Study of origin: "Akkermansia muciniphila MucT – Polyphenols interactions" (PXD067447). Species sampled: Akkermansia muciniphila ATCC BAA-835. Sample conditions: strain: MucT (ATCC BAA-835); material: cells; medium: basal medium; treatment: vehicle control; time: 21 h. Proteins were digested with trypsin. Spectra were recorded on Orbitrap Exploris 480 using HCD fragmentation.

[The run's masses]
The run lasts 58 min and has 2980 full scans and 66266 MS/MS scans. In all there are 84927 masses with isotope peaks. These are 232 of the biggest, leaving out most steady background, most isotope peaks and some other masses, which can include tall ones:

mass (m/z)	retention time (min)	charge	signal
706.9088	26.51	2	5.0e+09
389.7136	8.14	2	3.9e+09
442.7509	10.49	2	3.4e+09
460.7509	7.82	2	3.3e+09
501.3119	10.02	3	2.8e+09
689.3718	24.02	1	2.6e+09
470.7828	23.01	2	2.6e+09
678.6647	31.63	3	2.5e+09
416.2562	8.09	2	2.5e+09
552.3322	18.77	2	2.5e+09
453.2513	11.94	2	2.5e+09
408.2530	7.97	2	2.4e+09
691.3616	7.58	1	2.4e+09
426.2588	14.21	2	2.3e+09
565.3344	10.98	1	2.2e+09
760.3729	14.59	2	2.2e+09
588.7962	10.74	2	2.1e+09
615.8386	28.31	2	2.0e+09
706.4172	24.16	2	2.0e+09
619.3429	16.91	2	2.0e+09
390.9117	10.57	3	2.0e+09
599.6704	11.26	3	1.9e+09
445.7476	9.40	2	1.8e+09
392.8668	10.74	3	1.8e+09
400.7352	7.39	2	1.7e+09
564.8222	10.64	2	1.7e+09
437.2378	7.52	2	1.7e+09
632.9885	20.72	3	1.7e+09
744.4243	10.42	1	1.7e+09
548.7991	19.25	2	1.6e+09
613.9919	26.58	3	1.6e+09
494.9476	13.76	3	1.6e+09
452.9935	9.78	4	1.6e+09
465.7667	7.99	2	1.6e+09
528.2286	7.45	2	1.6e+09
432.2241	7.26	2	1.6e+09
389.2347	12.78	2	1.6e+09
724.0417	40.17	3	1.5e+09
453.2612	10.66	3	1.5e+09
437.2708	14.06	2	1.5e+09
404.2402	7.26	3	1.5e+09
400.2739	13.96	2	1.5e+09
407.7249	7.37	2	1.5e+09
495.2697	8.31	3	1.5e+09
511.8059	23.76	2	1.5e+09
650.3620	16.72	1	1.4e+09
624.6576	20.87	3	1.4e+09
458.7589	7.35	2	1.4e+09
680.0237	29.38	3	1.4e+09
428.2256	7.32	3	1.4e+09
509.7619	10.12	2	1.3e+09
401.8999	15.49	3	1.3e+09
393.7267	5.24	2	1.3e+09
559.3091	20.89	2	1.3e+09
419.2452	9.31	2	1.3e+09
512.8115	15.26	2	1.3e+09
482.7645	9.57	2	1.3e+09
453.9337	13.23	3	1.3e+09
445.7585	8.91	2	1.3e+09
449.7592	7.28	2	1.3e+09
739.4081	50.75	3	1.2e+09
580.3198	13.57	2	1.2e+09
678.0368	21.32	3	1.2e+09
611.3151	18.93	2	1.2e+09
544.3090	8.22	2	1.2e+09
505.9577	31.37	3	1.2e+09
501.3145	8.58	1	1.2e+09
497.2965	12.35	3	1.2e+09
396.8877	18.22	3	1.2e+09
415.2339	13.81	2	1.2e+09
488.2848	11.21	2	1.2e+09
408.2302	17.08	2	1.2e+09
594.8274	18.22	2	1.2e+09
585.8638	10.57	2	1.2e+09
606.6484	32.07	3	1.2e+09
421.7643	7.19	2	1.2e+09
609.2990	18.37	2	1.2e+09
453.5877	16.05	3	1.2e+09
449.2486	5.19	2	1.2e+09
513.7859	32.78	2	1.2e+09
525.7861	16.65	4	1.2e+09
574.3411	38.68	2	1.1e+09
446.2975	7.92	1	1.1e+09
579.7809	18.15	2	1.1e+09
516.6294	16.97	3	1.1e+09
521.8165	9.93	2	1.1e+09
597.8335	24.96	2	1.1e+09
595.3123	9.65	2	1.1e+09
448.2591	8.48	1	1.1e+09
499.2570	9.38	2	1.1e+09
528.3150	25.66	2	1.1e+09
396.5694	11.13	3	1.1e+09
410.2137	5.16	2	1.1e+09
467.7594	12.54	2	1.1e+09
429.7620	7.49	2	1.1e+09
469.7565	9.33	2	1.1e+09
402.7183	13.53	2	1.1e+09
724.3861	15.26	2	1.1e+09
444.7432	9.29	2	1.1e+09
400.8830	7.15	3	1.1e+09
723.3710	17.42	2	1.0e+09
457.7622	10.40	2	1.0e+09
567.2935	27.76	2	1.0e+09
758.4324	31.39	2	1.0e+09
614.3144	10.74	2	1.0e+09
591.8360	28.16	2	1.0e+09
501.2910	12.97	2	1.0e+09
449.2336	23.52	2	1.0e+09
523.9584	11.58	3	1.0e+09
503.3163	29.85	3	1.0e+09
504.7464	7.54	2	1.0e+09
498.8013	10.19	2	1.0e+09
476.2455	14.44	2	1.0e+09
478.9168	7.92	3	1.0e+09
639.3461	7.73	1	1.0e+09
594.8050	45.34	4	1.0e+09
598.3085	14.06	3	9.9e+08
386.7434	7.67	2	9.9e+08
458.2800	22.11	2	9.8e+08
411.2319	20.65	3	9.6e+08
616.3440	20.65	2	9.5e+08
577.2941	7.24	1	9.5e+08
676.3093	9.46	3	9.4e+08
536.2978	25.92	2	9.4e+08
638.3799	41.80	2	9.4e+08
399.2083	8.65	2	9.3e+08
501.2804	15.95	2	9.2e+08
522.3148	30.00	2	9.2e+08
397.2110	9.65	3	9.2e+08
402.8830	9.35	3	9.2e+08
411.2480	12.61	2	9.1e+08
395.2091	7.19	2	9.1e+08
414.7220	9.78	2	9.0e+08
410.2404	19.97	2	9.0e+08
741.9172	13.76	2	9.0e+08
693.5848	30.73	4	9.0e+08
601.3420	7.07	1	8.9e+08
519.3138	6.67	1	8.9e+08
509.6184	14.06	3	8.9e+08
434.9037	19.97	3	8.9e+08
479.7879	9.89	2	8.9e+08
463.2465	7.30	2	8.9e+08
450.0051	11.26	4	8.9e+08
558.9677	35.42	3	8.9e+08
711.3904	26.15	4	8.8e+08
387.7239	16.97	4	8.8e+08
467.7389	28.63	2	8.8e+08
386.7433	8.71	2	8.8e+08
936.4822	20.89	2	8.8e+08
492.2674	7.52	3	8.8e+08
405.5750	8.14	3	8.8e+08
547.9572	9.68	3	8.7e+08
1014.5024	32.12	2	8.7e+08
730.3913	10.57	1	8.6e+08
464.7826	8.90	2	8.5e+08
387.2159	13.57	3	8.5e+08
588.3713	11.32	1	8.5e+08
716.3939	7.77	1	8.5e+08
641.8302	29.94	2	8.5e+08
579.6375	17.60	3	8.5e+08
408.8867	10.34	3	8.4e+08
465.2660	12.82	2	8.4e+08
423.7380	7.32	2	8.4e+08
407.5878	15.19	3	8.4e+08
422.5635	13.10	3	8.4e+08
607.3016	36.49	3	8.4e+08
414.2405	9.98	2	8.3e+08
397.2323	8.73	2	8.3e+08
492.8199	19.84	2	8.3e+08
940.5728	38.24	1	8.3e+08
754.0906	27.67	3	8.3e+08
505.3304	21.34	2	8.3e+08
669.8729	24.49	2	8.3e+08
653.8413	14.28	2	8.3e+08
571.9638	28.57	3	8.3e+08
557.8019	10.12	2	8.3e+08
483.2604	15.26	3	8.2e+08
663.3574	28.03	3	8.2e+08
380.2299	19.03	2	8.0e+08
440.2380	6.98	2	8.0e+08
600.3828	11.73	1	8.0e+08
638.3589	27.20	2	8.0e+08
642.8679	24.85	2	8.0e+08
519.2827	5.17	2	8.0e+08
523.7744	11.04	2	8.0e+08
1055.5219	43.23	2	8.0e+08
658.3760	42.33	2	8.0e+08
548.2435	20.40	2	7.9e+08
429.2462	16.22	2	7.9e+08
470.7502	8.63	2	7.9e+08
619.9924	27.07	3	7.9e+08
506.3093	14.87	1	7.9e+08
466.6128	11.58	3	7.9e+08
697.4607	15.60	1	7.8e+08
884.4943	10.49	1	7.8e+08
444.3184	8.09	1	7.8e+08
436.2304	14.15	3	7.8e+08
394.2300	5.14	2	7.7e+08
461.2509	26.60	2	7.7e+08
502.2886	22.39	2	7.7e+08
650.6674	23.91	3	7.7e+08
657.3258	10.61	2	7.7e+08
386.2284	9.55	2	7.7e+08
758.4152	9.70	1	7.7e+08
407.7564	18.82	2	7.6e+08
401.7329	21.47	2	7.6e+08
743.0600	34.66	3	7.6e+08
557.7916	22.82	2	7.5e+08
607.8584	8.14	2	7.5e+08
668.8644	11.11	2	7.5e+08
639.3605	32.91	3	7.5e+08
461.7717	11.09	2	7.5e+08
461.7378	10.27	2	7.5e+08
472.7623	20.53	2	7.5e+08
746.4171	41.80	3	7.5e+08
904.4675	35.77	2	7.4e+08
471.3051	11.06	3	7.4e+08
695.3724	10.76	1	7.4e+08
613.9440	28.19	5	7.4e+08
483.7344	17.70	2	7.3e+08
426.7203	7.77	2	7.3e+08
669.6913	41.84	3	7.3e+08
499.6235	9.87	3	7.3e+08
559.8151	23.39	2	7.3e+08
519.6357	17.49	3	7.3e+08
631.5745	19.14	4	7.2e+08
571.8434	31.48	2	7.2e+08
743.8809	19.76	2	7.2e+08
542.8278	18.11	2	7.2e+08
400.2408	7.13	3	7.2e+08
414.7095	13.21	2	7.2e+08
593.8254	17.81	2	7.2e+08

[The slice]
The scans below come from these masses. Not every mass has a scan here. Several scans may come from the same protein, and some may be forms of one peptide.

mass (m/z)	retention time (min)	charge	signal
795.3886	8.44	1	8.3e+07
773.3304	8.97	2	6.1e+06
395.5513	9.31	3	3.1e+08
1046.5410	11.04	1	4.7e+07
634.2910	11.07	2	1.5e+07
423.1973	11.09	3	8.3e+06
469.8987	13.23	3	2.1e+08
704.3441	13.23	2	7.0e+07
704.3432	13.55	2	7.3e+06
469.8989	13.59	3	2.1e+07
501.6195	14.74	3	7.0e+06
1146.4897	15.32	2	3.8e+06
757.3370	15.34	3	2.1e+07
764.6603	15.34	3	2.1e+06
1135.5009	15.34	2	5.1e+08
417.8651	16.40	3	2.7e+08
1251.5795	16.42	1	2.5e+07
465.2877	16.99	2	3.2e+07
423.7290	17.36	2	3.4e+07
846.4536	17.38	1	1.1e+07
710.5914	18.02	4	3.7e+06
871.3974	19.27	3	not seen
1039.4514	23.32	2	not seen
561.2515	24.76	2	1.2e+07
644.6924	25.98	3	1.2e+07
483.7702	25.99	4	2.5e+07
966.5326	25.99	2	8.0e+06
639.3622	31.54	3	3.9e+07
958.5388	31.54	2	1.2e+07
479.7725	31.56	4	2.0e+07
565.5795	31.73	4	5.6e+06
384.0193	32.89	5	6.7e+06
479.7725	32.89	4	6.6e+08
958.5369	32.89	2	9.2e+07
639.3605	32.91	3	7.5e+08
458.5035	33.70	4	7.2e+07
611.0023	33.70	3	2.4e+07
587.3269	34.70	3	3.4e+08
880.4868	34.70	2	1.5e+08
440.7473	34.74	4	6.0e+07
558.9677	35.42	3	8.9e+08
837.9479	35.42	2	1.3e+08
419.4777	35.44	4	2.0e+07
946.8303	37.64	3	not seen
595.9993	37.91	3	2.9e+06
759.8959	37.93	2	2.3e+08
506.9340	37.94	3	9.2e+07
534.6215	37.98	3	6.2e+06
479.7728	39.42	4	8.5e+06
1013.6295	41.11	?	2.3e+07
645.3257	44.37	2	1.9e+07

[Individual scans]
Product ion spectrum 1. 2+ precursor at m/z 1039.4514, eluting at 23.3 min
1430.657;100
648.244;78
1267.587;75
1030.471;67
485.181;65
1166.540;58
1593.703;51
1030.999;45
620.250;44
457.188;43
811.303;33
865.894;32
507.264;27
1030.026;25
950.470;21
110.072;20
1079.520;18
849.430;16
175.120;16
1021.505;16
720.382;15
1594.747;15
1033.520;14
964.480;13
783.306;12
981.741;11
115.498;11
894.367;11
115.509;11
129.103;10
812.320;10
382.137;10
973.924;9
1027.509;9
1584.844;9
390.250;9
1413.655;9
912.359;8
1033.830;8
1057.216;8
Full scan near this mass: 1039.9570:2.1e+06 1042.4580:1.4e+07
Possible peptides:
#1 MTDHYYTSETENVGQFR - 99%
Assigned peaks:
175.120  y(1)
507.264  y(4)
720.382  y(6)
849.430  y(7)
950.470  y(8)
1079.520  y(9)
1166.540  y(10)
1267.587  y(11)
1430.657  y(12)
1593.703  y(13)
865.894  y(14) 2+
973.924  y(16) 2+
485.181  b(4)
648.244  b(5)
811.303  b(6)
912.359  b(7)
1413.655  y(12)-NH3
457.188  a(4)
620.250  a(5)
110.072  immonium H

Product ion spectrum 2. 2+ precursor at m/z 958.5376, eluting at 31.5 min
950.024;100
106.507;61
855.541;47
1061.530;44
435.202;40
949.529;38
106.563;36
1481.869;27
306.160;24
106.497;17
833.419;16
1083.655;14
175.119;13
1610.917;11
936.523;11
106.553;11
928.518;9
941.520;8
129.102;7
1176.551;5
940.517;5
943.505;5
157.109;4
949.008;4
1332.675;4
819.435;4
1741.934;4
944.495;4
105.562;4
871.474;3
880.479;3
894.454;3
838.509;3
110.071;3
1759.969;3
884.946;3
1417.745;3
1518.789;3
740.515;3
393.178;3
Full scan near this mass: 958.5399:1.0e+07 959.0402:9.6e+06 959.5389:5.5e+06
Possible peptides:
#1 RLKTKLDVEGILDEMR - 99%
Assigned peaks:
175.119  y(1)
306.160  y(2)
435.202  y(3)
833.419  y(7)
1061.530  y(9)
1176.551  y(10)
1417.745  y(12)
1518.789  y(13)
1759.969  y(15)
880.479  y(15) 2+
740.515  b(6)
855.541  b(7)
1083.655  b(9)
1481.869  b(13)
1610.917  b(14)
1741.934  b(15)
871.474  b(15) 2+
157.109  y(1)-H2O
838.509  b(7)-NH3
949.529  precursor-H2O 2+
950.024  precursor-NH3 2+

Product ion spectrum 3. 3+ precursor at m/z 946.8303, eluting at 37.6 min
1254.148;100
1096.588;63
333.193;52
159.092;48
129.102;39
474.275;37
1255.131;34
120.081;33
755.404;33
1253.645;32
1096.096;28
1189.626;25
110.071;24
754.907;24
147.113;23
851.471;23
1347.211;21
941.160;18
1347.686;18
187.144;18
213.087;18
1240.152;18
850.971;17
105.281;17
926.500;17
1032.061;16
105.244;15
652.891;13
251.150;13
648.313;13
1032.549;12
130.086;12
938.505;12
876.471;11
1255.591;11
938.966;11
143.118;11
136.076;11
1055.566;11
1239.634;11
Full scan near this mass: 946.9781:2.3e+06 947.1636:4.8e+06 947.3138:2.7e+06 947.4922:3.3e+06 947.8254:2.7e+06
Possible peptides:
#1 TALSCPVRQALRPDLETPIEWEWK - 60%
Assigned peaks:
147.113  y(1)
333.193  y(2)
648.313  y(4)
754.907  b(14) 2+
926.500  b(17) 2+
1096.096  b(20) 2+
1253.645  b(22) 2+
129.102  y(1)-H2O
130.086  y(1)-NH3
938.505  b(9)-H2O
941.160  precursor-NH3 3+
159.092  immonium W
755.404  b(14) 2+ isotope
1096.588  b(20) 2+ isotope

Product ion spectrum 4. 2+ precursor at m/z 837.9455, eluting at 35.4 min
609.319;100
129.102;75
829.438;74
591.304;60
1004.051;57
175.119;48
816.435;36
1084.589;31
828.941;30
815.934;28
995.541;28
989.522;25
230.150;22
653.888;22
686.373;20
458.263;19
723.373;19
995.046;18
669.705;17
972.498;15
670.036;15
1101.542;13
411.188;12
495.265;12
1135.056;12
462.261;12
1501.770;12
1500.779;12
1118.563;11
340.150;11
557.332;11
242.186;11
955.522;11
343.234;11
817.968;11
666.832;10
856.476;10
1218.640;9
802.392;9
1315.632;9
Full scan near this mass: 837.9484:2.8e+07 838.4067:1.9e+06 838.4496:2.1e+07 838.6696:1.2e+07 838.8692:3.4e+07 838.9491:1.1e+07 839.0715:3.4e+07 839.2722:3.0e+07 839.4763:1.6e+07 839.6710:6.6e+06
Possible peptides:
#1 TKLDVEGILDEMRR - 99%
Assigned peaks:
175.119  y(1)
462.261  y(3)
591.304  y(4)
989.522  y(8)
495.265  y(8) 2+
1118.563  y(9)
609.319  y(10) 2+
666.832  y(11) 2+
723.373  y(12) 2+
230.150  b(2)
343.234  b(3)
458.263  b(4)
557.332  b(5)
686.373  b(6)
856.476  b(8)
1084.589  b(10)
1500.779  b(13)
802.392  y(6)-NH3
972.498  y(8)-NH3
1101.542  y(9)-NH3
1315.632  y(11)-NH3
828.941  precursor-H2O 2+
829.438  precursor-NH3 2+
242.186  KL internal
1501.770  b(13) isotope

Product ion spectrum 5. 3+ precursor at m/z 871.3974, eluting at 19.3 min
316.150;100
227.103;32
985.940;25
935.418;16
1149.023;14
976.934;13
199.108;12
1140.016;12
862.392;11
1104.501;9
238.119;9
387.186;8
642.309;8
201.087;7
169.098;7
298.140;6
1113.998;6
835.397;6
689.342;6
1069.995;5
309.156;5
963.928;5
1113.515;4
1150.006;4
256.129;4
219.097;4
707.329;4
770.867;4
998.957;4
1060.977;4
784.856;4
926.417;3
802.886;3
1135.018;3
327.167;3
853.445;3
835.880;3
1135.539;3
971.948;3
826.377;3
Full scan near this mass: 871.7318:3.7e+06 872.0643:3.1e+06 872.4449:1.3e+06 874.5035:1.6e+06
Possible peptides:
#1 WRYSNKSEETASETAETPASAPEA - 90%
Assigned peaks:
219.097  y(2)
316.150  y(3)
387.186  y(4)
642.309  y(7)
707.329  b(5)
784.856  b(13) 2+
935.418  b(16) 2+
985.940  b(17) 2+
1069.995  b(19) 2+
1113.515  b(20) 2+
1149.023  b(21) 2+
201.087  y(2)-H2O
298.140  y(3)-H2O
826.377  b(14)-H2O 2+
862.392  b(15)-NH3 2+
926.417  b(16)-H2O 2+
976.934  b(17)-H2O 2+
1060.977  b(19)-H2O 2+
1104.501  b(20)-H2O 2+
1140.016  b(21)-H2O 2+
169.098  PA internal
199.108  TP internal
227.103  PE internal
238.119  PAS-H2O internal
256.129  PAS internal
327.167  PASA internal

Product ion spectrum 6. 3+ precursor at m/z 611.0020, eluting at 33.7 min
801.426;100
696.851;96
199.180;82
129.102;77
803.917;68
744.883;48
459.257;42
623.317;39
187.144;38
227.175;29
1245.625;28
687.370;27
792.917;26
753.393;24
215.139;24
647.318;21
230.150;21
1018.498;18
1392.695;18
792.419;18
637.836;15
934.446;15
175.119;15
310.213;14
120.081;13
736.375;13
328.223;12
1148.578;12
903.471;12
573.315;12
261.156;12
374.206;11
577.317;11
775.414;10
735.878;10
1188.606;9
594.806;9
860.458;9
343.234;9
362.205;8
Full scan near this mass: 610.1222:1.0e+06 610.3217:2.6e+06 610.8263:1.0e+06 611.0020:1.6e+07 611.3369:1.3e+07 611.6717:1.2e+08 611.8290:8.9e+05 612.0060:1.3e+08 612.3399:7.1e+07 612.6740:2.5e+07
Against scan 4, this peptide measures about 156.11 Da heavier. The peaks in common include that scan's b(2), b(3) and y(1). Shifted by that mass, divided by the ion's charge: scan 4's y(8) 2+ to 573.315 (y(9) 2+ here), y(10) 2+ to 687.370 (y(11) 2+ here), y(11) 2+ to 744.883 (y(12) 2+ here), y(12) 2+ to 801.426 (y(13) 2+ here).
Possible peptides:
#1 TKLDVEGILDEMRRR - 99%
Assigned peaks:
175.119  y(1)
374.206  y(5) 2+
573.315  y(9) 2+
637.836  y(10) 2+
687.370  y(11) 2+
744.883  y(12) 2+
801.426  y(13) 2+
577.317  y(14) 3+
230.150  b(2)
343.234  b(3)
735.878  y(12)-H2O 2+
736.375  y(12)-NH3 2+
792.419  y(13)-H2O 2+
792.917  y(13)-NH3 2+

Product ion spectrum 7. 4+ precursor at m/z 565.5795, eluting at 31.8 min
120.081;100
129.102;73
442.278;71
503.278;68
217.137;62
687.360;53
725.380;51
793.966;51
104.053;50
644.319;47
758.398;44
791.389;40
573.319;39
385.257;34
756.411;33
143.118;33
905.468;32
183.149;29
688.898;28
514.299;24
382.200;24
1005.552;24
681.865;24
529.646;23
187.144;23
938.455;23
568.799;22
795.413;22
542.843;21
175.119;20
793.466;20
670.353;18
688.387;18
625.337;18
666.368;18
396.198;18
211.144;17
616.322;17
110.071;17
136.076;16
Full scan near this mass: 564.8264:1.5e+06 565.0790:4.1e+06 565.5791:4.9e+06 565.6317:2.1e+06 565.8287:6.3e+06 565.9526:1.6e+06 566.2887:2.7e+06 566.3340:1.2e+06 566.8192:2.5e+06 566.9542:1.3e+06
Possible peptides:
#1 GIEKIELKVIMPLEGSHPLR - 90%
Assigned peaks:
175.119  y(1)
385.257  y(3)
666.368  y(6)
795.413  y(7)
1005.552  y(9)
503.278  y(9) 2+
568.799  y(10) 2+
625.337  y(11) 2+
143.118  a(2)
104.053  immonium M
110.071  immonium H
Further peaks fit a co-eluting peptide: GSRPM[+15.9949]VFFANMGPLR, 3+, precursor 565.95. Ions: y(4) 442.278, y(5) 573.319, b(6) 644.319, y(6) 687.360, y(7) 758.398, b(7) 791.389, y(8) 905.468, b(8) 938.455

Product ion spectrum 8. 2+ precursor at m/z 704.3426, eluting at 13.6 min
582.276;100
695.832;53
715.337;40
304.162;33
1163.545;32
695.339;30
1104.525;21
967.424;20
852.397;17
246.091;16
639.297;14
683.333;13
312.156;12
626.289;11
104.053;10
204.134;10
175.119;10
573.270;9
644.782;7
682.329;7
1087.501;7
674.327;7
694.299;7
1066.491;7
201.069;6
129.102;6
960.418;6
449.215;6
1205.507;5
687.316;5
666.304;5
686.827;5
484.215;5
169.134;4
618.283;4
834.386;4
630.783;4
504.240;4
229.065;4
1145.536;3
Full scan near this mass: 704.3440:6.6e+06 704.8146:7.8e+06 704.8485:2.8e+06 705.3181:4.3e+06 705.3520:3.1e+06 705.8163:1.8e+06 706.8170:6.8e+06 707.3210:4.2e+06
Possible peptides:
#1 RRAFETPMDER - 90%
Assigned peaks:
175.119  y(1)
304.162  y(2)
626.289  y(10) 2+
1104.525  b(9)
1087.501  b(9)-NH3
695.339  precursor-H2O 2+
695.832  precursor-NH3 2+
104.053  immonium M

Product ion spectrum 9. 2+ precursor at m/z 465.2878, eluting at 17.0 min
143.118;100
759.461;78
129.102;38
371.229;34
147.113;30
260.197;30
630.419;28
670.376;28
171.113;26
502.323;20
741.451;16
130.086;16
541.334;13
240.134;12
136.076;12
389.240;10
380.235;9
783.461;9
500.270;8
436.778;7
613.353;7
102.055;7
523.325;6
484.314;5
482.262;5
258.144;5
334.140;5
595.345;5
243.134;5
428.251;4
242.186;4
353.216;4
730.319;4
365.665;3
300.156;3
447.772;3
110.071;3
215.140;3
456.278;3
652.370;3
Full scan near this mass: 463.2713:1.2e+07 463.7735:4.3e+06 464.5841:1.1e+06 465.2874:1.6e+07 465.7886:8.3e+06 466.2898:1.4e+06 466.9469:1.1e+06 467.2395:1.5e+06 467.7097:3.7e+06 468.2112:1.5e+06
Possible peptides:
#1 GIEKIELK - 99%
Assigned peaks:
147.113  y(1)
260.197  y(2)
389.240  y(3)
502.323  y(4)
630.419  y(5)
759.461  y(6)
380.235  y(6) 2+
436.778  y(7) 2+
171.113  b(2)
300.156  b(3)
428.251  b(4)
541.334  b(5)
670.376  b(6)
783.461  b(7)
129.102  y(1)-H2O
130.086  y(1)-NH3
242.186  y(2)-H2O
371.229  y(3)-H2O
484.314  y(4)-H2O
741.451  y(6)-H2O
523.325  b(5)-H2O
652.370  b(6)-H2O
143.118  a(2)
456.278  precursor-H2O 2+
215.140  IE-CO internal
240.134  EK-H2O internal
243.134  IE internal
258.144  EK internal
500.270  EKIE internal
102.055  immonium E

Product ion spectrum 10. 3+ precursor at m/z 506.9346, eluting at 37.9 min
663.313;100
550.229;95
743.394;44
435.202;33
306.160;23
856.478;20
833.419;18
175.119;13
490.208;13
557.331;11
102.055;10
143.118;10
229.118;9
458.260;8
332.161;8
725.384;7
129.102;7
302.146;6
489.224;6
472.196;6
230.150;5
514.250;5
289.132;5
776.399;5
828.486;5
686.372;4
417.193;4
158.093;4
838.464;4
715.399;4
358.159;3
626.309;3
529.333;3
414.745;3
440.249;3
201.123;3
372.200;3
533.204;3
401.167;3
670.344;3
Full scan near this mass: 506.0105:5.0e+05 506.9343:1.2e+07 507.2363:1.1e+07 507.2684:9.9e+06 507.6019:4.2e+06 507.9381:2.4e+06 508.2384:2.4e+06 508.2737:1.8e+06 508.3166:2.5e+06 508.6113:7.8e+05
Relative to scan 4, the neutral mass is about 156.09 Da lighter. Shared peaks include that scan's b(2), b(4), b(5), b(6), b(8) and y(1). Moved by the same mass: scan 4's y(3) to 306.160 (y(2) here), y(4) to 435.202 (y(3) here), y(8) to 833.419 (y(7) here).
Possible peptides:
#1 TKLDVEGILDEMR - 99%
Assigned peaks:
175.119  y(1)
306.160  y(2)
435.202  y(3)
550.229  y(4)
663.313  y(5)
332.161  y(5) 2+
776.399  y(6)
833.419  y(7)
230.150  b(2)
458.260  b(4)
557.331  b(5)
686.372  b(6)
743.394  b(7)
372.200  b(7) 2+
856.478  b(8)
158.093  y(1)-NH3
289.132  y(2)-NH3
417.193  y(3)-H2O
533.204  y(4)-NH3
440.249  b(4)-H2O
725.384  b(7)-H2O
838.464  b(8)-H2O
529.333  a(5)
715.399  a(7)
828.486  a(8)
201.123  LD-CO internal
229.118  LD internal
358.159  LDE internal
401.167  DVEG internal
102.055  immonium E

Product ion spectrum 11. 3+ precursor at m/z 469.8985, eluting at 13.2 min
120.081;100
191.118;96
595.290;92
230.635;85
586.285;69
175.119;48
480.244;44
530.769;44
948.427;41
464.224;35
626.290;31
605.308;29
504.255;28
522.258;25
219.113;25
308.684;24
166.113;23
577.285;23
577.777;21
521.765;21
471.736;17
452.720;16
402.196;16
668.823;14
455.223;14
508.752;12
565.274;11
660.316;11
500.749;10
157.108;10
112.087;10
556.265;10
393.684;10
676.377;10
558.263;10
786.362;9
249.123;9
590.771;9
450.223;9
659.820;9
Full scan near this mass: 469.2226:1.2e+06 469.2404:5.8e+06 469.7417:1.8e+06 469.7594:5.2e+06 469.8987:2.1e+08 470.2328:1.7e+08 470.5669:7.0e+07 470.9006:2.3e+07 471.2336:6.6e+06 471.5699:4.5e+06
Possible peptides:
#1 RAFETPMDERR - 99%
Assigned peaks:
175.119  y(1)
166.113  y(2) 2+
230.635  y(3) 2+
402.196  y(6) 2+
452.720  y(7) 2+
590.771  y(9) 2+
626.290  y(10) 2+
504.255  b(4)
605.308  b(5)
948.427  b(8)
157.108  y(1)-H2O
558.263  y(4)-NH3
786.362  y(6)-NH3
393.684  y(6)-NH3 2+
464.224  precursor-NH3 3+
191.118  AF-CO internal
219.113  AF internal
112.087  immonium R-NH3
120.081  immonium F

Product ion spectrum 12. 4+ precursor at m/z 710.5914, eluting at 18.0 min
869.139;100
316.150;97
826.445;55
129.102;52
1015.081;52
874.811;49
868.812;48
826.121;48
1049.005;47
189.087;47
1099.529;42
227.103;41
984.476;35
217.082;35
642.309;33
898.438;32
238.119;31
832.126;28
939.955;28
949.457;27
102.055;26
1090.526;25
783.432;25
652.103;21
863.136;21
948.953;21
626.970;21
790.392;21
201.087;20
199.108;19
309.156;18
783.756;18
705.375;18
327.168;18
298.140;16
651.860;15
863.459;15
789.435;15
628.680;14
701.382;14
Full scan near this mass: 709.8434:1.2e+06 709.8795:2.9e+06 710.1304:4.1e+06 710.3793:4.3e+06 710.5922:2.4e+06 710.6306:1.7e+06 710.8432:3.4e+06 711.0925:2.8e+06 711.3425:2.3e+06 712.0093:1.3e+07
Against scan 5, this peptide measures about 227.17 Da heavier. The peaks in common include that scan's y(3) and y(7). Shifted by that mass, divided by the ion's charge: scan 5's b(13) 2+ to 898.438 (b(15) 2+ here), b(16) 2+ to 1049.005 (b(18) 2+ here), b(17) 2+ to 1099.529 (b(19) 2+ here).
Possible peptides:
#1 VKWRYSNKSEETASETAETPASAPEA - 90%
Assigned peaks:
316.150  y(3)
642.309  y(7)
790.392  b(13) 2+
898.438  b(15) 2+
948.953  b(16) 2+
984.476  b(17) 2+
1049.005  b(18) 2+
1099.529  b(19) 2+
201.087  y(2)-H2O
298.140  y(3)-H2O
939.955  b(16)-H2O 2+
1090.526  b(19)-H2O 2+
327.168  PASA internal
102.055  immonium E
949.457  b(16) 2+ isotope

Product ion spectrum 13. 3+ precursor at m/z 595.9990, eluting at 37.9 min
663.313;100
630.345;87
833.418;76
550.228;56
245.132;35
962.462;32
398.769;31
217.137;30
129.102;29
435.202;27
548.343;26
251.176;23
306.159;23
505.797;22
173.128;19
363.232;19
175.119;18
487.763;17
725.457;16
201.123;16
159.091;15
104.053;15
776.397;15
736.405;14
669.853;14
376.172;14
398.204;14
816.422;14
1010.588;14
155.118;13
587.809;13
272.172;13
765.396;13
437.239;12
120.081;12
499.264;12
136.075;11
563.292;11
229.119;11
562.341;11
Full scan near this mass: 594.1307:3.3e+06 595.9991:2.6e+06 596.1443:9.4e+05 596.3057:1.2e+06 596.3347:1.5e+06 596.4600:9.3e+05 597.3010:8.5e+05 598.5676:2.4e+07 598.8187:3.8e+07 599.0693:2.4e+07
Relative to scan 2, this peptide measures about 130.09 Da lighter. The peaks in common include scan 2's y(1), y(2), y(3) and y(7). Moved by the same mass: that scan's b(7) to 725.457 (b(6) here).
Possible peptides:
#1 [+26.0157]-LKTKLDVEGILDEMR - 80%
Assigned peaks:
175.119  y(1)
306.159  y(2)
435.202  y(3)
550.228  y(4)
663.313  y(5)
776.397  y(6)
833.418  y(7)
962.462  y(8)
725.457  b(6)
363.232  b(6) 2+
1010.588  b(9)
505.797  b(9) 2+
562.341  b(10) 2+
251.176  b(2)-NH3
201.123  LD-CO internal
229.119  LD internal
104.053  immonium M

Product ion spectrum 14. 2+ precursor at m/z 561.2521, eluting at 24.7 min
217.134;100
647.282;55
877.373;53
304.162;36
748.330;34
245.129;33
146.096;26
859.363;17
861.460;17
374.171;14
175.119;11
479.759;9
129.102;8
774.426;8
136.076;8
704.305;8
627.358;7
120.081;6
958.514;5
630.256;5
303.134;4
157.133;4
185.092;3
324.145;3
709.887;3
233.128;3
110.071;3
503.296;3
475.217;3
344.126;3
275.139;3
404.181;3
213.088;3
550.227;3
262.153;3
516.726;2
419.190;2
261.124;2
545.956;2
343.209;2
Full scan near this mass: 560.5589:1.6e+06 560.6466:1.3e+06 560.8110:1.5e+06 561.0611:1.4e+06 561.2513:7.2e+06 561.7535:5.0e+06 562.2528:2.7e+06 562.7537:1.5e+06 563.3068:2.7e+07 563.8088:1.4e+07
Possible peptides:
#1 [+26.0157]-AFETPMDER - 85%
Assigned peaks:
175.119  y(1)
304.162  y(2)
419.190  y(3)
550.227  y(4)
647.282  y(5)
324.145  y(5) 2+
748.330  y(6)
877.373  y(7)
245.129  b(2)
374.171  b(3)
475.217  b(4)
630.256  y(5)-NH3
859.363  y(7)-H2O
217.134  a(2)
344.126  PMD internal
120.081  immonium F

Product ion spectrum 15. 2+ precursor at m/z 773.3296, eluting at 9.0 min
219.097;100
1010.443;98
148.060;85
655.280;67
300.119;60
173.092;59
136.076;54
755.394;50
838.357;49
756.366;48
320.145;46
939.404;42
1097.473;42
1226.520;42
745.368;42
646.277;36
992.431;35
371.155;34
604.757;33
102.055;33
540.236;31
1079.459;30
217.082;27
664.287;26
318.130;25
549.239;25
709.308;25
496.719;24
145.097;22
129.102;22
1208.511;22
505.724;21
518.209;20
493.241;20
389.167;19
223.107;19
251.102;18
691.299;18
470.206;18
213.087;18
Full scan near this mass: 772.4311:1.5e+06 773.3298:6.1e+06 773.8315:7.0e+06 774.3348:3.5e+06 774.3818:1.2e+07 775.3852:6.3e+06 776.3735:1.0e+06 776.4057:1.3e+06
Possible peptides:
#1 YSNKSEETASETAE - 99%
Assigned peaks:
148.060  y(1)
219.097  y(2)
320.145  y(3)
251.102  b(2)
493.241  b(4)
709.308  b(6)
838.357  b(7)
939.404  b(8)
470.206  b(8) 2+
1010.443  b(9)
505.724  b(9) 2+
1097.473  b(10)
549.239  b(10) 2+
1226.520  b(11)
664.287  b(12) 2+
518.209  y(5)-H2O
691.299  b(6)-H2O
992.431  b(9)-H2O
496.719  b(9)-H2O 2+
1079.459  b(10)-H2O
540.236  b(10)-H2O 2+
1208.511  b(11)-H2O
604.757  b(11)-H2O 2+
655.280  b(12)-H2O 2+
223.107  a(2)
145.097  TA-CO internal
173.092  TA internal
217.082  SE internal
300.119  SET-H2O internal
318.130  SET internal
389.167  ETAS internal
102.055  immonium E
136.076  immonium Y

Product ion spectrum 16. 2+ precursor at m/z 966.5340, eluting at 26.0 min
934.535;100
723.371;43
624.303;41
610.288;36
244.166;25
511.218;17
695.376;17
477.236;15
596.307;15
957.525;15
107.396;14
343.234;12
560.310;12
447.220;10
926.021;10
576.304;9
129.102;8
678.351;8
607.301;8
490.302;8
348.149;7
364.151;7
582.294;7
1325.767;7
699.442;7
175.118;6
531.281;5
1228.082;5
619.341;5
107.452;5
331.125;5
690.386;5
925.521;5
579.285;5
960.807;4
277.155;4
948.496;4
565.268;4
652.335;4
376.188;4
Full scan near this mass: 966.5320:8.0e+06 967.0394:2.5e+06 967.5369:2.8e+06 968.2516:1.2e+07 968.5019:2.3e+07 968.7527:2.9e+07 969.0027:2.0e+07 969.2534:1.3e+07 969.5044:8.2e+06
Possible peptides:
#1 LKTKLDVEGILDEM[+15.9949]RR - 90%
Assigned peaks:
175.118  y(1)
607.301  y(4)
948.496  y(7)
343.234  b(3)
699.442  b(6)
1325.767  b(12)
934.535  precursor-CH4SO 2+
957.525  precursor-H2O 2+

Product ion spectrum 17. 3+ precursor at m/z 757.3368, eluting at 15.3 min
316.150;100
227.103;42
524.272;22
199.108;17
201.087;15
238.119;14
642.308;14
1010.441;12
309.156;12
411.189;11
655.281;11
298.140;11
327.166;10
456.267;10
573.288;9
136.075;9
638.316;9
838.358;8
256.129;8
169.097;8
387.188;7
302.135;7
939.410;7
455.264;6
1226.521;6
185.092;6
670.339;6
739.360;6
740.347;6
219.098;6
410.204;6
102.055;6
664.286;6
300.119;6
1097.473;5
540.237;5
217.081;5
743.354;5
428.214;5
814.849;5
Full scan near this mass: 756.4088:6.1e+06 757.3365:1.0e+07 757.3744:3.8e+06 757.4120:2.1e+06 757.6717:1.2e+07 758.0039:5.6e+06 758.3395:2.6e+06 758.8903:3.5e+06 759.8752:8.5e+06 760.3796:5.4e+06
Relative to scan 5, this peptide measures about 342.18 Da lighter. The peaks in common include scan 5's y(2), y(3), y(4) and y(7). Shifted by that mass, divided by the ion's charge: that scan's b(17) 2+ to 814.849 (b(15) 2+ here).
Possible peptides:
#1 YSNKSEETASETAETPASAPEA - 99%
Assigned peaks:
219.098  y(2)
316.150  y(3)
387.188  y(4)
642.308  y(7)
743.354  y(8)
838.358  b(7)
939.410  b(8)
1010.441  b(9)
1097.473  b(10)
1226.521  b(11)
664.286  b(12) 2+
814.849  b(15) 2+
201.087  y(2)-H2O
298.140  y(3)-H2O
238.119  b(4)-H2O 2+
540.237  b(10)-H2O 2+
655.281  b(12)-H2O 2+
169.097  PA internal
199.108  TP internal
217.081  SE internal
227.103  PE internal
256.129  PAS internal
302.135  ETA internal
327.166  PASA internal
102.055  immonium E
136.075  immonium Y

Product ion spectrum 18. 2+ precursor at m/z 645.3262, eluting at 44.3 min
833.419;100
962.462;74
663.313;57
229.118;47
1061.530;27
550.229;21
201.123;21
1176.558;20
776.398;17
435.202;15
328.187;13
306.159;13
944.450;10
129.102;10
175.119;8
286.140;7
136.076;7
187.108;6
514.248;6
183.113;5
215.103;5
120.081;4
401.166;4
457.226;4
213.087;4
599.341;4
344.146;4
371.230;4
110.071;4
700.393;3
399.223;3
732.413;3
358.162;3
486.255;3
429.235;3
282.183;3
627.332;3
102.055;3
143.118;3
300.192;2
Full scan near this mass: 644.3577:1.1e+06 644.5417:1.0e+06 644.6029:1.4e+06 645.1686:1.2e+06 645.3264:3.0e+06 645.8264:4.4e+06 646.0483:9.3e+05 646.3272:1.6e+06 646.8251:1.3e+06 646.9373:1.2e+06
Compared with scan 10, this peptide measures about 229.14 Da lighter. The peaks in common include that scan's y(1), y(2), y(3), y(4), y(5), y(6) and y(7). Shifted by that mass: scan 10's b(4) to 229.118 (b(2) here), b(5) to 328.187 (b(3) here), b(6) to 457.226 (b(4) here), b(7) to 514.248 (b(5) here), b(8) to 627.332 (b(6) here).
Possible peptides:
#1 LDVEGILDEMR - 99%
Assigned peaks:
175.119  y(1)
306.159  y(2)
435.202  y(3)
550.229  y(4)
663.313  y(5)
776.398  y(6)
833.419  y(7)
962.462  y(8)
1061.530  y(9)
1176.558  y(10)
229.118  b(2)
328.187  b(3)
457.226  b(4)
514.248  b(5)
627.332  b(6)
944.450  y(8)-H2O
201.123  a(2)
300.192  a(3)
429.235  a(4)
486.255  a(5)
599.341  a(6)
187.108  DV-CO internal
215.103  DV internal
286.140  VEG internal
344.146  DVE internal
358.162  LDE internal
399.223  VEGI internal
401.166  DVEG internal
102.055  immonium E

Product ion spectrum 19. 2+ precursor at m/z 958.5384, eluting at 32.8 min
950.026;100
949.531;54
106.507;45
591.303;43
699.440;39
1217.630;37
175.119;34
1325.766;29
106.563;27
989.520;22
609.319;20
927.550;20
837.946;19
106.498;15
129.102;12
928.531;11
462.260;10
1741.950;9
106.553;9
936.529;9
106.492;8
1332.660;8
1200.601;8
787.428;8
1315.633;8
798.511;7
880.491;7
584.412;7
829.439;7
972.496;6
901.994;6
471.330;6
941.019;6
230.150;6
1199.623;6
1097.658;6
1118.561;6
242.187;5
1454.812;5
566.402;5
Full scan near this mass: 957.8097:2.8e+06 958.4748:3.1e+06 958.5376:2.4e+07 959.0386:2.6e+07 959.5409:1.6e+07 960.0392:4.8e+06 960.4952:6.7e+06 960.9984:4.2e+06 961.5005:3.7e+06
Against scan 16, this peptide measures about 15.99 Da lighter. Shared peaks include that scan's b(6), b(12) and y(1). Shifted by that mass: scan 16's y(4) to 591.303.
Possible peptides:
#1 LKTKLDVEGILDEMRR - 99%
Assigned peaks:
175.119  y(1)
462.260  y(3)
591.303  y(4)
989.520  y(8)
1118.561  y(9)
1217.630  y(10)
609.319  y(10) 2+
1332.660  y(11)
787.428  y(13) 2+
837.946  y(14) 2+
901.994  y(15) 2+
242.187  b(2)
471.330  b(4)
584.412  b(5)
699.440  b(6)
798.511  b(7)
927.550  b(8)
1097.658  b(10)
1325.766  b(12)
1454.812  b(13)
1741.950  b(15)
972.496  y(8)-NH3
1199.623  y(10)-H2O
1200.601  y(10)-NH3
1315.633  y(11)-NH3
829.439  y(14)-NH3 2+
566.402  b(5)-H2O
949.531  precursor-H2O 2+
950.026  precursor-NH3 2+
230.150  KT internal

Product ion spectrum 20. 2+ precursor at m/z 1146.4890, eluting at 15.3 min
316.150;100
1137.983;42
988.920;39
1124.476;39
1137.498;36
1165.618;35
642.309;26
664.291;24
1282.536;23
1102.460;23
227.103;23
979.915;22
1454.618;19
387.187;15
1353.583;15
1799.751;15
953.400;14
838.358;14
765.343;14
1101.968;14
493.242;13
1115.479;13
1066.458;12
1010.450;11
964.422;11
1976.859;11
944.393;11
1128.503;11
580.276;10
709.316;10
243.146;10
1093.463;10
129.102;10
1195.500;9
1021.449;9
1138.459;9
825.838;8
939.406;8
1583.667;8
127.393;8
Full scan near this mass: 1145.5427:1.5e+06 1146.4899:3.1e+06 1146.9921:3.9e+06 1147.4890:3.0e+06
Compared with scan 17, the neutral mass is about 21.97 Da heavier. The peaks in common include that scan's b(7), b(8), b(9), b(12) 2+, y(3), y(4) and y(7). Shifted by that mass, divided by the ion's charge: scan 17's b(15) 2+ to 825.838.
Possible peptides:
#1 YSNKSEETASETAETPASAPEA plus a sodium ion in place of a proton (+21.982 Da), site not determined - 90%
Assigned peaks:
316.150  y(3)
387.187  y(4)
642.309  y(7)
1066.458  y(11)
1195.500  y(12)
1282.536  y(13)
1353.583  y(14)
1454.618  y(15)
1583.667  y(16)
1799.751  y(18)
964.422  y(19) 2+
1021.449  y(20) 2+
493.242  b(4)
580.276  b(5)
709.316  b(6)
838.358  b(7)
939.406  b(8)
1010.450  b(9)
664.291  b(12) 2+
825.838  b(15) 2+
953.400  b(18) 2+
1976.859  b(19)
988.920  b(19) 2+
1101.968  b(21) 2+
944.393  b(18)-H2O 2+
979.915  b(19)-H2O 2+
1093.463  b(21)-NH3 2+
1137.498  precursor-H2O 2+
1137.983  precursor-NH3 2+
227.103  PE internal
243.146  NK internal
1102.460  b(21) 2+ isotope

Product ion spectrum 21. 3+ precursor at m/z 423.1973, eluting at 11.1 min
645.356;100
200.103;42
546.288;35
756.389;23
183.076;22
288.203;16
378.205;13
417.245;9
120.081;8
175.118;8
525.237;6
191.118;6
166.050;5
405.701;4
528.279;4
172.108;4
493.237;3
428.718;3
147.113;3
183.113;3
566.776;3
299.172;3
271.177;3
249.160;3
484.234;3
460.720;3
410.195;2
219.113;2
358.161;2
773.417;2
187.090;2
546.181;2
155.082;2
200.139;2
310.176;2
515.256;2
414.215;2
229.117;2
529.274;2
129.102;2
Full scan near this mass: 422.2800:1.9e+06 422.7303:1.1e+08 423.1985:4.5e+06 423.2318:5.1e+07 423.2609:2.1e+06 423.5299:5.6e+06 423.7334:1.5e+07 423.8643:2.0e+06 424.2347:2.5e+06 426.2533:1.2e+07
Possible peptides:
#1 AFETPM[+15.9949]DERR - 90%
Assigned peaks:
175.118  y(1)
410.195  y(6) 2+
460.720  y(7) 2+
525.237  y(8) 2+
219.113  b(2)
428.718  y(7)-CH4SO 2+
493.237  y(8)-CH4SO 2+
191.118  a(2)
120.081  immonium F
Further peaks fit a co-eluting peptide: AQVEEIR, 2+, precursor 422.73. Ions: b(2) 200.103, y(2) 288.203, b(3) 299.172, y(3) 417.245, y(4) 546.288, y(5) 645.356, y(6) 773.417

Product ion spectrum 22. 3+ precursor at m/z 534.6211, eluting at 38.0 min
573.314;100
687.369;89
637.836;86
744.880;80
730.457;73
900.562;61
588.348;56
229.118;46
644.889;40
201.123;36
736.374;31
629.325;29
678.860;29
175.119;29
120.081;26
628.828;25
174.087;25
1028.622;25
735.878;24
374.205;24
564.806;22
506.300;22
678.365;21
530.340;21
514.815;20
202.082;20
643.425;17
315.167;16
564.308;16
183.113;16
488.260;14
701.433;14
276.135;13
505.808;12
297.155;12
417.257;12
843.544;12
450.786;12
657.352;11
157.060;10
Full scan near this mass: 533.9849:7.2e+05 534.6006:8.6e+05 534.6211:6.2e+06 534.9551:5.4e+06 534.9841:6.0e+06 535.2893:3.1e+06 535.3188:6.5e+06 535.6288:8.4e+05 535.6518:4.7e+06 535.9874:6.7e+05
Relative to scan 6, the neutral mass is about 229.14 Da lighter. Shared peaks include scan 6's y(1), y(5) 2+, y(9) 2+, y(10) 2+, y(11) 2+ and y(12) 2+.
Possible peptides:
#1 LDVEGILDEMRRR - 99%
Assigned peaks:
175.119  y(1)
374.205  y(5) 2+
488.260  y(7) 2+
573.314  y(9) 2+
637.836  y(10) 2+
687.369  y(11) 2+
744.880  y(12) 2+
229.118  b(2)
564.308  y(9)-H2O 2+
564.806  y(9)-NH3 2+
628.828  y(10)-H2O 2+
629.325  y(10)-NH3 2+
678.365  y(11)-H2O 2+
678.860  y(11)-NH3 2+
735.878  y(12)-H2O 2+
736.374  y(12)-NH3 2+
201.123  a(2)
Further peaks fit a co-eluting peptide: NSLLFQGISLINRK, 3+, precursor 534.98. Ions: b(2) 202.082, b(3) 315.167, y(3) 417.257, y(4) 530.340, y(5) 643.425, y(6) 730.457, y(7) 843.544, y(8) 900.562, y(9) 1028.622

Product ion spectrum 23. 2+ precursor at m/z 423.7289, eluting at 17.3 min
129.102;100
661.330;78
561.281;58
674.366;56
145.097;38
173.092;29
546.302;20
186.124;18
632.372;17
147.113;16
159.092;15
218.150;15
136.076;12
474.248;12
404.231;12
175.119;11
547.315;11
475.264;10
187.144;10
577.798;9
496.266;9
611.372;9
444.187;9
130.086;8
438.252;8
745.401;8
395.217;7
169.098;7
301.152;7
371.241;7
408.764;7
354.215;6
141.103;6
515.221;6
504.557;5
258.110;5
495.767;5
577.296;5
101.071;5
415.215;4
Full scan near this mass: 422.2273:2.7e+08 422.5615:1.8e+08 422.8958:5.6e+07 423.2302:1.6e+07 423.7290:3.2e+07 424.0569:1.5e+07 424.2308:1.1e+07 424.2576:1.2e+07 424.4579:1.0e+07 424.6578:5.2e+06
Possible peptides:
#1 TALSCPVR - 99%
Assigned peaks:
175.119  y(1)
371.241  y(3)
474.248  y(4)
561.281  y(5)
674.366  y(6)
745.401  y(7)
173.092  b(2)
354.215  y(3)-NH3
145.097  a(2)
415.215  precursor-NH3 2+

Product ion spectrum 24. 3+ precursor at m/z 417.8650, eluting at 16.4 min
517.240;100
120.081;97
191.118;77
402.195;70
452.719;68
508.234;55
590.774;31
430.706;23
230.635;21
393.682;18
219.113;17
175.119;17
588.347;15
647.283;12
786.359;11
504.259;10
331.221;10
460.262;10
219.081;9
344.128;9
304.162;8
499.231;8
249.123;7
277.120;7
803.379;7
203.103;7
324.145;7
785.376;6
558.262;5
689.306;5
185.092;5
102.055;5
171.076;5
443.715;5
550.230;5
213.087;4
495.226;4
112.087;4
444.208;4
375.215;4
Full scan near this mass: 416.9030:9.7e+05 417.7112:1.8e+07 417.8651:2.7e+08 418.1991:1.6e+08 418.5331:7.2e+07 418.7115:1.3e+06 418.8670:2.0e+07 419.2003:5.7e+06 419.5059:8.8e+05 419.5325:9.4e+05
Compared with scan 21, this peptide measures about 16.00 Da lighter. Recurring here: scan 21's b(2) and y(1). Moved by the same mass, divided by the ion's charge: that scan's y(6) 2+ to 402.195, y(7) 2+ to 452.719, y(8) 2+ to 517.240.
Possible peptides:
#1 AFETPMDERR - 99%
Assigned peaks:
175.119  y(1)
331.221  y(2)
460.262  y(3)
230.635  y(3) 2+
803.379  y(6)
402.195  y(6) 2+
452.719  y(7) 2+
517.240  y(8) 2+
590.774  y(9) 2+
219.113  b(2)
558.262  y(4)-NH3
689.306  y(5)-NH3
785.376  y(6)-H2O
786.359  y(6)-NH3
393.682  y(6)-NH3 2+
443.715  y(7)-H2O 2+
444.208  y(7)-NH3 2+
508.234  y(8)-H2O 2+
191.118  a(2)
249.123  FE-CO internal
277.120  FE internal
344.128  PMD internal
102.055  immonium E
112.087  immonium R-NH3
120.081  immonium F

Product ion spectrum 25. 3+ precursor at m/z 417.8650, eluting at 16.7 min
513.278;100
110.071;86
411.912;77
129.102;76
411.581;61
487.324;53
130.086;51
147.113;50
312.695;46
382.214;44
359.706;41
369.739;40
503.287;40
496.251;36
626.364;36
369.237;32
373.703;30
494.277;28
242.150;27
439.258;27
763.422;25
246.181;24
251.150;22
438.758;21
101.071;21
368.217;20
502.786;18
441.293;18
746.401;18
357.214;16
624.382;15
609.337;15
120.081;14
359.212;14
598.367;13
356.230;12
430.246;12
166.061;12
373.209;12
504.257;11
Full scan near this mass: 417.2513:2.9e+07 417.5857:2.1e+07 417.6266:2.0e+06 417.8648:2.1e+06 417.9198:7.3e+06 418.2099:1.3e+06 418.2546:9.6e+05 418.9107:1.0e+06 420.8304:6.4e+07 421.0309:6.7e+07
Possible peptides:
#1 RAFETPMDER - 60%
Assigned peaks:
504.257  b(4)
120.081  immonium F
Further peaks fit a co-eluting peptide: QLRDIHIQVK, 3+, precursor 417.25. Ions: y(1) 147.113, b(2) 242.150, y(2) 246.181, y(4) 487.324, b(4) 513.278, y(5) 624.382, b(5) 626.364, b(6) 763.422

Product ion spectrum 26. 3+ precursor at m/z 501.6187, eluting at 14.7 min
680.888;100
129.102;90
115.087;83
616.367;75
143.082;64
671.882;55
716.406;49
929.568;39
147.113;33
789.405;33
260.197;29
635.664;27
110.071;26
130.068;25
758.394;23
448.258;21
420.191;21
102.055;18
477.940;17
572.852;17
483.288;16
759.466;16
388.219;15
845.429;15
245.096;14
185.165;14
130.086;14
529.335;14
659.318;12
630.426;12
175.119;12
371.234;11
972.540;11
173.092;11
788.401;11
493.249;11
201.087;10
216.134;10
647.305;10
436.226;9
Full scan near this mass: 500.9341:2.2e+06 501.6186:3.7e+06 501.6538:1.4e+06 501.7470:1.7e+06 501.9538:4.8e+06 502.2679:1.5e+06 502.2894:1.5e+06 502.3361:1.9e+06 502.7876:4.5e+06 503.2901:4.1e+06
Compared with scan 9, this peptide measures about 573.27 Da heavier. Recurring here: scan 9's y(1), y(2) and y(6).
Possible peptides:
#1 AAESSKGIEKIELK - 99%
Assigned peaks:
147.113  y(1)
260.197  y(2)
759.466  y(6)
929.568  y(8)
529.335  y(9) 2+
572.852  y(10) 2+
616.367  y(11) 2+
680.888  y(12) 2+
716.406  y(13) 2+
477.940  y(13) 3+
143.082  b(2)
129.102  y(1)-H2O
130.086  y(1)-NH3
371.234  y(3)-H2O
671.882  y(12)-H2O 2+
115.087  a(2)
173.092  AE-CO internal
201.087  AE internal
216.134  SK internal
102.055  immonium E

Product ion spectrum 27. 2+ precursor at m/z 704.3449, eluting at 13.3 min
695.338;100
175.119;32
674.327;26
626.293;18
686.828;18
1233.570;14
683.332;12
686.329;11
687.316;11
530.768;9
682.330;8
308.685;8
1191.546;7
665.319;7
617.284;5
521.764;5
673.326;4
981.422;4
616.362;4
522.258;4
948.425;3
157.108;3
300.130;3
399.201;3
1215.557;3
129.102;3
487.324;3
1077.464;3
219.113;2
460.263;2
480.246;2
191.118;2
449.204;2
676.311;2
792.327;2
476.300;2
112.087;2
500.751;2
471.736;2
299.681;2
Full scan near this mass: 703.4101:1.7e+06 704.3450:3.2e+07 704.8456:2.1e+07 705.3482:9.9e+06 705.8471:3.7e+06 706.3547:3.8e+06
Against scan 24, this peptide measures about 156.10 Da heavier. The peaks in common include scan 24's b(2) and y(1). Moved by the same mass, divided by the ion's charge: scan 24's y(2) to 487.324 (y(3) here), y(3) to 616.362 (y(4) here), y(6) 2+ to 480.246 (y(7) 2+ here), y(7) 2+ to 530.768 (y(8) 2+ here).
Possible peptides:
#1 AFETPMDERRR - 99%
Assigned peaks:
175.119  y(1)
487.324  y(3)
616.362  y(4)
480.246  y(7) 2+
530.768  y(8) 2+
219.113  b(2)
449.204  b(4)
792.327  b(7)
1077.464  b(9)
1233.570  b(10)
617.284  b(10) 2+
157.108  y(1)-H2O
471.736  y(7)-NH3 2+
521.764  y(8)-H2O 2+
522.258  y(8)-NH3 2+
1215.557  b(10)-H2O
191.118  a(2)
695.338  precursor-H2O 2+
112.087  immonium R-NH3

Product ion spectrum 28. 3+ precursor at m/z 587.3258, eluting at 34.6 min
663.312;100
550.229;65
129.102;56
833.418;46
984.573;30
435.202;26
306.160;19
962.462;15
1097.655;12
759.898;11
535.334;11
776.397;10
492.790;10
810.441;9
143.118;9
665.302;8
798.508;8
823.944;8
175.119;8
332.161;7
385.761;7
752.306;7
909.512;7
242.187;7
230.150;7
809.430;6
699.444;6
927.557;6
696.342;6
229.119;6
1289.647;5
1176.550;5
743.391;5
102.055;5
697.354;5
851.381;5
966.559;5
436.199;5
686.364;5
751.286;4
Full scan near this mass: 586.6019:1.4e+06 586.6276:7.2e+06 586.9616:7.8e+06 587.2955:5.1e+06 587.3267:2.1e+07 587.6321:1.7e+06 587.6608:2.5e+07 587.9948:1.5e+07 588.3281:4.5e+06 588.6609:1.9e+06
Against scan 2, the neutral mass is about 156.11 Da lighter. The peaks in common include that scan's y(1), y(2), y(3), y(7) and y(10). Shifted by that mass: scan 2's b(7) to 699.444 (b(6) here), b(9) to 927.557 (b(8) here).
Possible peptides:
#1 LKTKLDVEGILDEMR - 99%
Assigned peaks:
175.119  y(1)
306.160  y(2)
435.202  y(3)
550.229  y(4)
663.312  y(5)
332.161  y(5) 2+
776.397  y(6)
833.418  y(7)
962.462  y(8)
1176.550  y(10)
1289.647  y(11)
759.898  y(13) 2+
823.944  y(14) 2+
242.187  b(2)
699.444  b(6)
798.508  b(7)
927.557  b(8)
984.573  b(9)
492.790  b(9) 2+
1097.655  b(10)
966.559  b(9)-H2O
229.119  LD internal
230.150  KT internal
102.055  immonium E

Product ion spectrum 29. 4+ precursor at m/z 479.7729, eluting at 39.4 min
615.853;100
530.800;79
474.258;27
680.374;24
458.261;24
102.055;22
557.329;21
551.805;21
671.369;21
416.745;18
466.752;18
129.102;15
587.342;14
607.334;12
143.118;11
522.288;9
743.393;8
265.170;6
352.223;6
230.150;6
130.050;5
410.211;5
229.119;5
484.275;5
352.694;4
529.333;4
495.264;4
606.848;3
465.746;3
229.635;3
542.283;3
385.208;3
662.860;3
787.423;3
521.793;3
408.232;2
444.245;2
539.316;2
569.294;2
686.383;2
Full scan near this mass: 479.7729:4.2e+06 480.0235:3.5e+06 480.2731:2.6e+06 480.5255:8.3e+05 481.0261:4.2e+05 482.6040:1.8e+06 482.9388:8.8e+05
Possible peptides:
#1 LKTKLDVEGILDEMRR - 90%
Assigned peaks:
410.211  y(6) 2+
466.752  y(7) 2+
495.264  y(8) 2+
787.423  y(13) 2+
484.275  b(9)-NH3 2+
102.055  immonium E

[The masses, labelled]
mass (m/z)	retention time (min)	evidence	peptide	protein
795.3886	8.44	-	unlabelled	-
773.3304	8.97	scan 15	YSNKSEETASETAE	rpsU
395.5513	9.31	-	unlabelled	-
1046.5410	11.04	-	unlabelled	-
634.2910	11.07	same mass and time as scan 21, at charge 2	AFETPM[+15.9949]DERR	rpsU
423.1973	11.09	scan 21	AFETPM[+15.9949]DERR	rpsU
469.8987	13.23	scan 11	RAFETPMDERR	rpsU
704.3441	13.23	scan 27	AFETPMDERRR	rpsU
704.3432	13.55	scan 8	RRAFETPMDER	rpsU
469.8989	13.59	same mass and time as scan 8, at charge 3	RRAFETPMDER	rpsU
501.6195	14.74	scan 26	AAESSKGIEKIELK	OsmC family protein (B2ULH2)
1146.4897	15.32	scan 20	YSNKSEETASETAETPASAPEA plus a sodium ion in place of a proton (+21.982 Da), site not determined	rpsU
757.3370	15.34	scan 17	YSNKSEETASETAETPASAPEA	rpsU
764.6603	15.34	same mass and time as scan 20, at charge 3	YSNKSEETASETAETPASAPEA and a sodium ion in place of a proton (+21.982 Da), position not fixed by the fragments	rpsU
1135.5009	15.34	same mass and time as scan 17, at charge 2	YSNKSEETASETAETPASAPEA	rpsU
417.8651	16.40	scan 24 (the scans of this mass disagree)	AFETPMDERR	rpsU
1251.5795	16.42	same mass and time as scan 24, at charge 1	AFETPMDERR	rpsU
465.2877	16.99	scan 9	GIEKIELK	OsmC family protein (B2ULH2)
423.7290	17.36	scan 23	TALSCPVR	OsmC family protein (B2ULH2)
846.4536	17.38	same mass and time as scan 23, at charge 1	TALSCPVR	OsmC family protein (B2ULH2)
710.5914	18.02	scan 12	VKWRYSNKSEETASETAETPASAPEA	rpsU
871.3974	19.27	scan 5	WRYSNKSEETASETAETPASAPEA	rpsU
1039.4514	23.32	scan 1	MTDHYYTSETENVGQFR	OsmC family protein (B2ULH2)
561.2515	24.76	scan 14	[+26.0157]-AFETPMDER	rpsU
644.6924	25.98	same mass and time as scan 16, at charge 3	LKTKLDVEGILDEM[+15.9949]RR	rpsU
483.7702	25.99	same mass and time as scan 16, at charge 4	LKTKLDVEGILDEM[+15.9949]RR	rpsU
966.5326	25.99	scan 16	LKTKLDVEGILDEM[+15.9949]RR	rpsU
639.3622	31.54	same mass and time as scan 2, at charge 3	RLKTKLDVEGILDEMR	rpsU
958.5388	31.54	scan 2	RLKTKLDVEGILDEMR	rpsU
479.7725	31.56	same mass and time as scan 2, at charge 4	RLKTKLDVEGILDEMR	rpsU
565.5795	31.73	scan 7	GIEKIELKVIMPLEGSHPLR	OsmC family protein (B2ULH2)
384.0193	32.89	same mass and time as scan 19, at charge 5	LKTKLDVEGILDEMRR	rpsU
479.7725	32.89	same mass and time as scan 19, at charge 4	LKTKLDVEGILDEMRR	rpsU
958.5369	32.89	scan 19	LKTKLDVEGILDEMRR	rpsU
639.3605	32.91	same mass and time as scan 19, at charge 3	LKTKLDVEGILDEMRR	rpsU
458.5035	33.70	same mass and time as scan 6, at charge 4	TKLDVEGILDEMRRR	rpsU
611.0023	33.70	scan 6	TKLDVEGILDEMRRR	rpsU
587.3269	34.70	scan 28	LKTKLDVEGILDEMR	rpsU
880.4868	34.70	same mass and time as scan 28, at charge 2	LKTKLDVEGILDEMR	rpsU
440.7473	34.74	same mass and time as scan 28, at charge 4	LKTKLDVEGILDEMR	rpsU
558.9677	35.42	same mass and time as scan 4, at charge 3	TKLDVEGILDEMRR	rpsU
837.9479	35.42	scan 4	TKLDVEGILDEMRR	rpsU
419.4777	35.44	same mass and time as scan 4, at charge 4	TKLDVEGILDEMRR	rpsU
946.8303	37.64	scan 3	TALSCPVRQALRPDLETPIEWEWK (uncertain)	OsmC family protein (B2ULH2), if the peptide is right
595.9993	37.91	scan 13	[+26.0157]-LKTKLDVEGILDEMR (uncertain)	rpsU, if the peptide is right
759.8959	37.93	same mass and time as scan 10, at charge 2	TKLDVEGILDEMR	rpsU
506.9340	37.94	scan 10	TKLDVEGILDEMR	rpsU
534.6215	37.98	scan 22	LDVEGILDEMRRR	rpsU
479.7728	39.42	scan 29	LKTKLDVEGILDEMRR	rpsU
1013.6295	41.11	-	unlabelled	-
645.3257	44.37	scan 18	LDVEGILDEMR	rpsU

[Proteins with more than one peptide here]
- Scans 1, 7, 9, 23 and 26: 5 peptides of OsmC family protein (Amuc_1538, B2ULH2). These scans cover residues 1-17, 82-107 and 113-120 of its 136 residues. Scan 3 may belong here too.
- Scans 2, 4, 5, 6, 8, 10, 11, 12, 14, 15, 16, 17, 18, 19, 20, 21, 22, 24, 27, 28 and 29: 17 peptides of Small ribosomal subunit protein bS21 (rpsU, B2UNE2). These scans cover residues 18-47 and 58-83 of its 83 residues. Scans 13 and 25 may belong here too.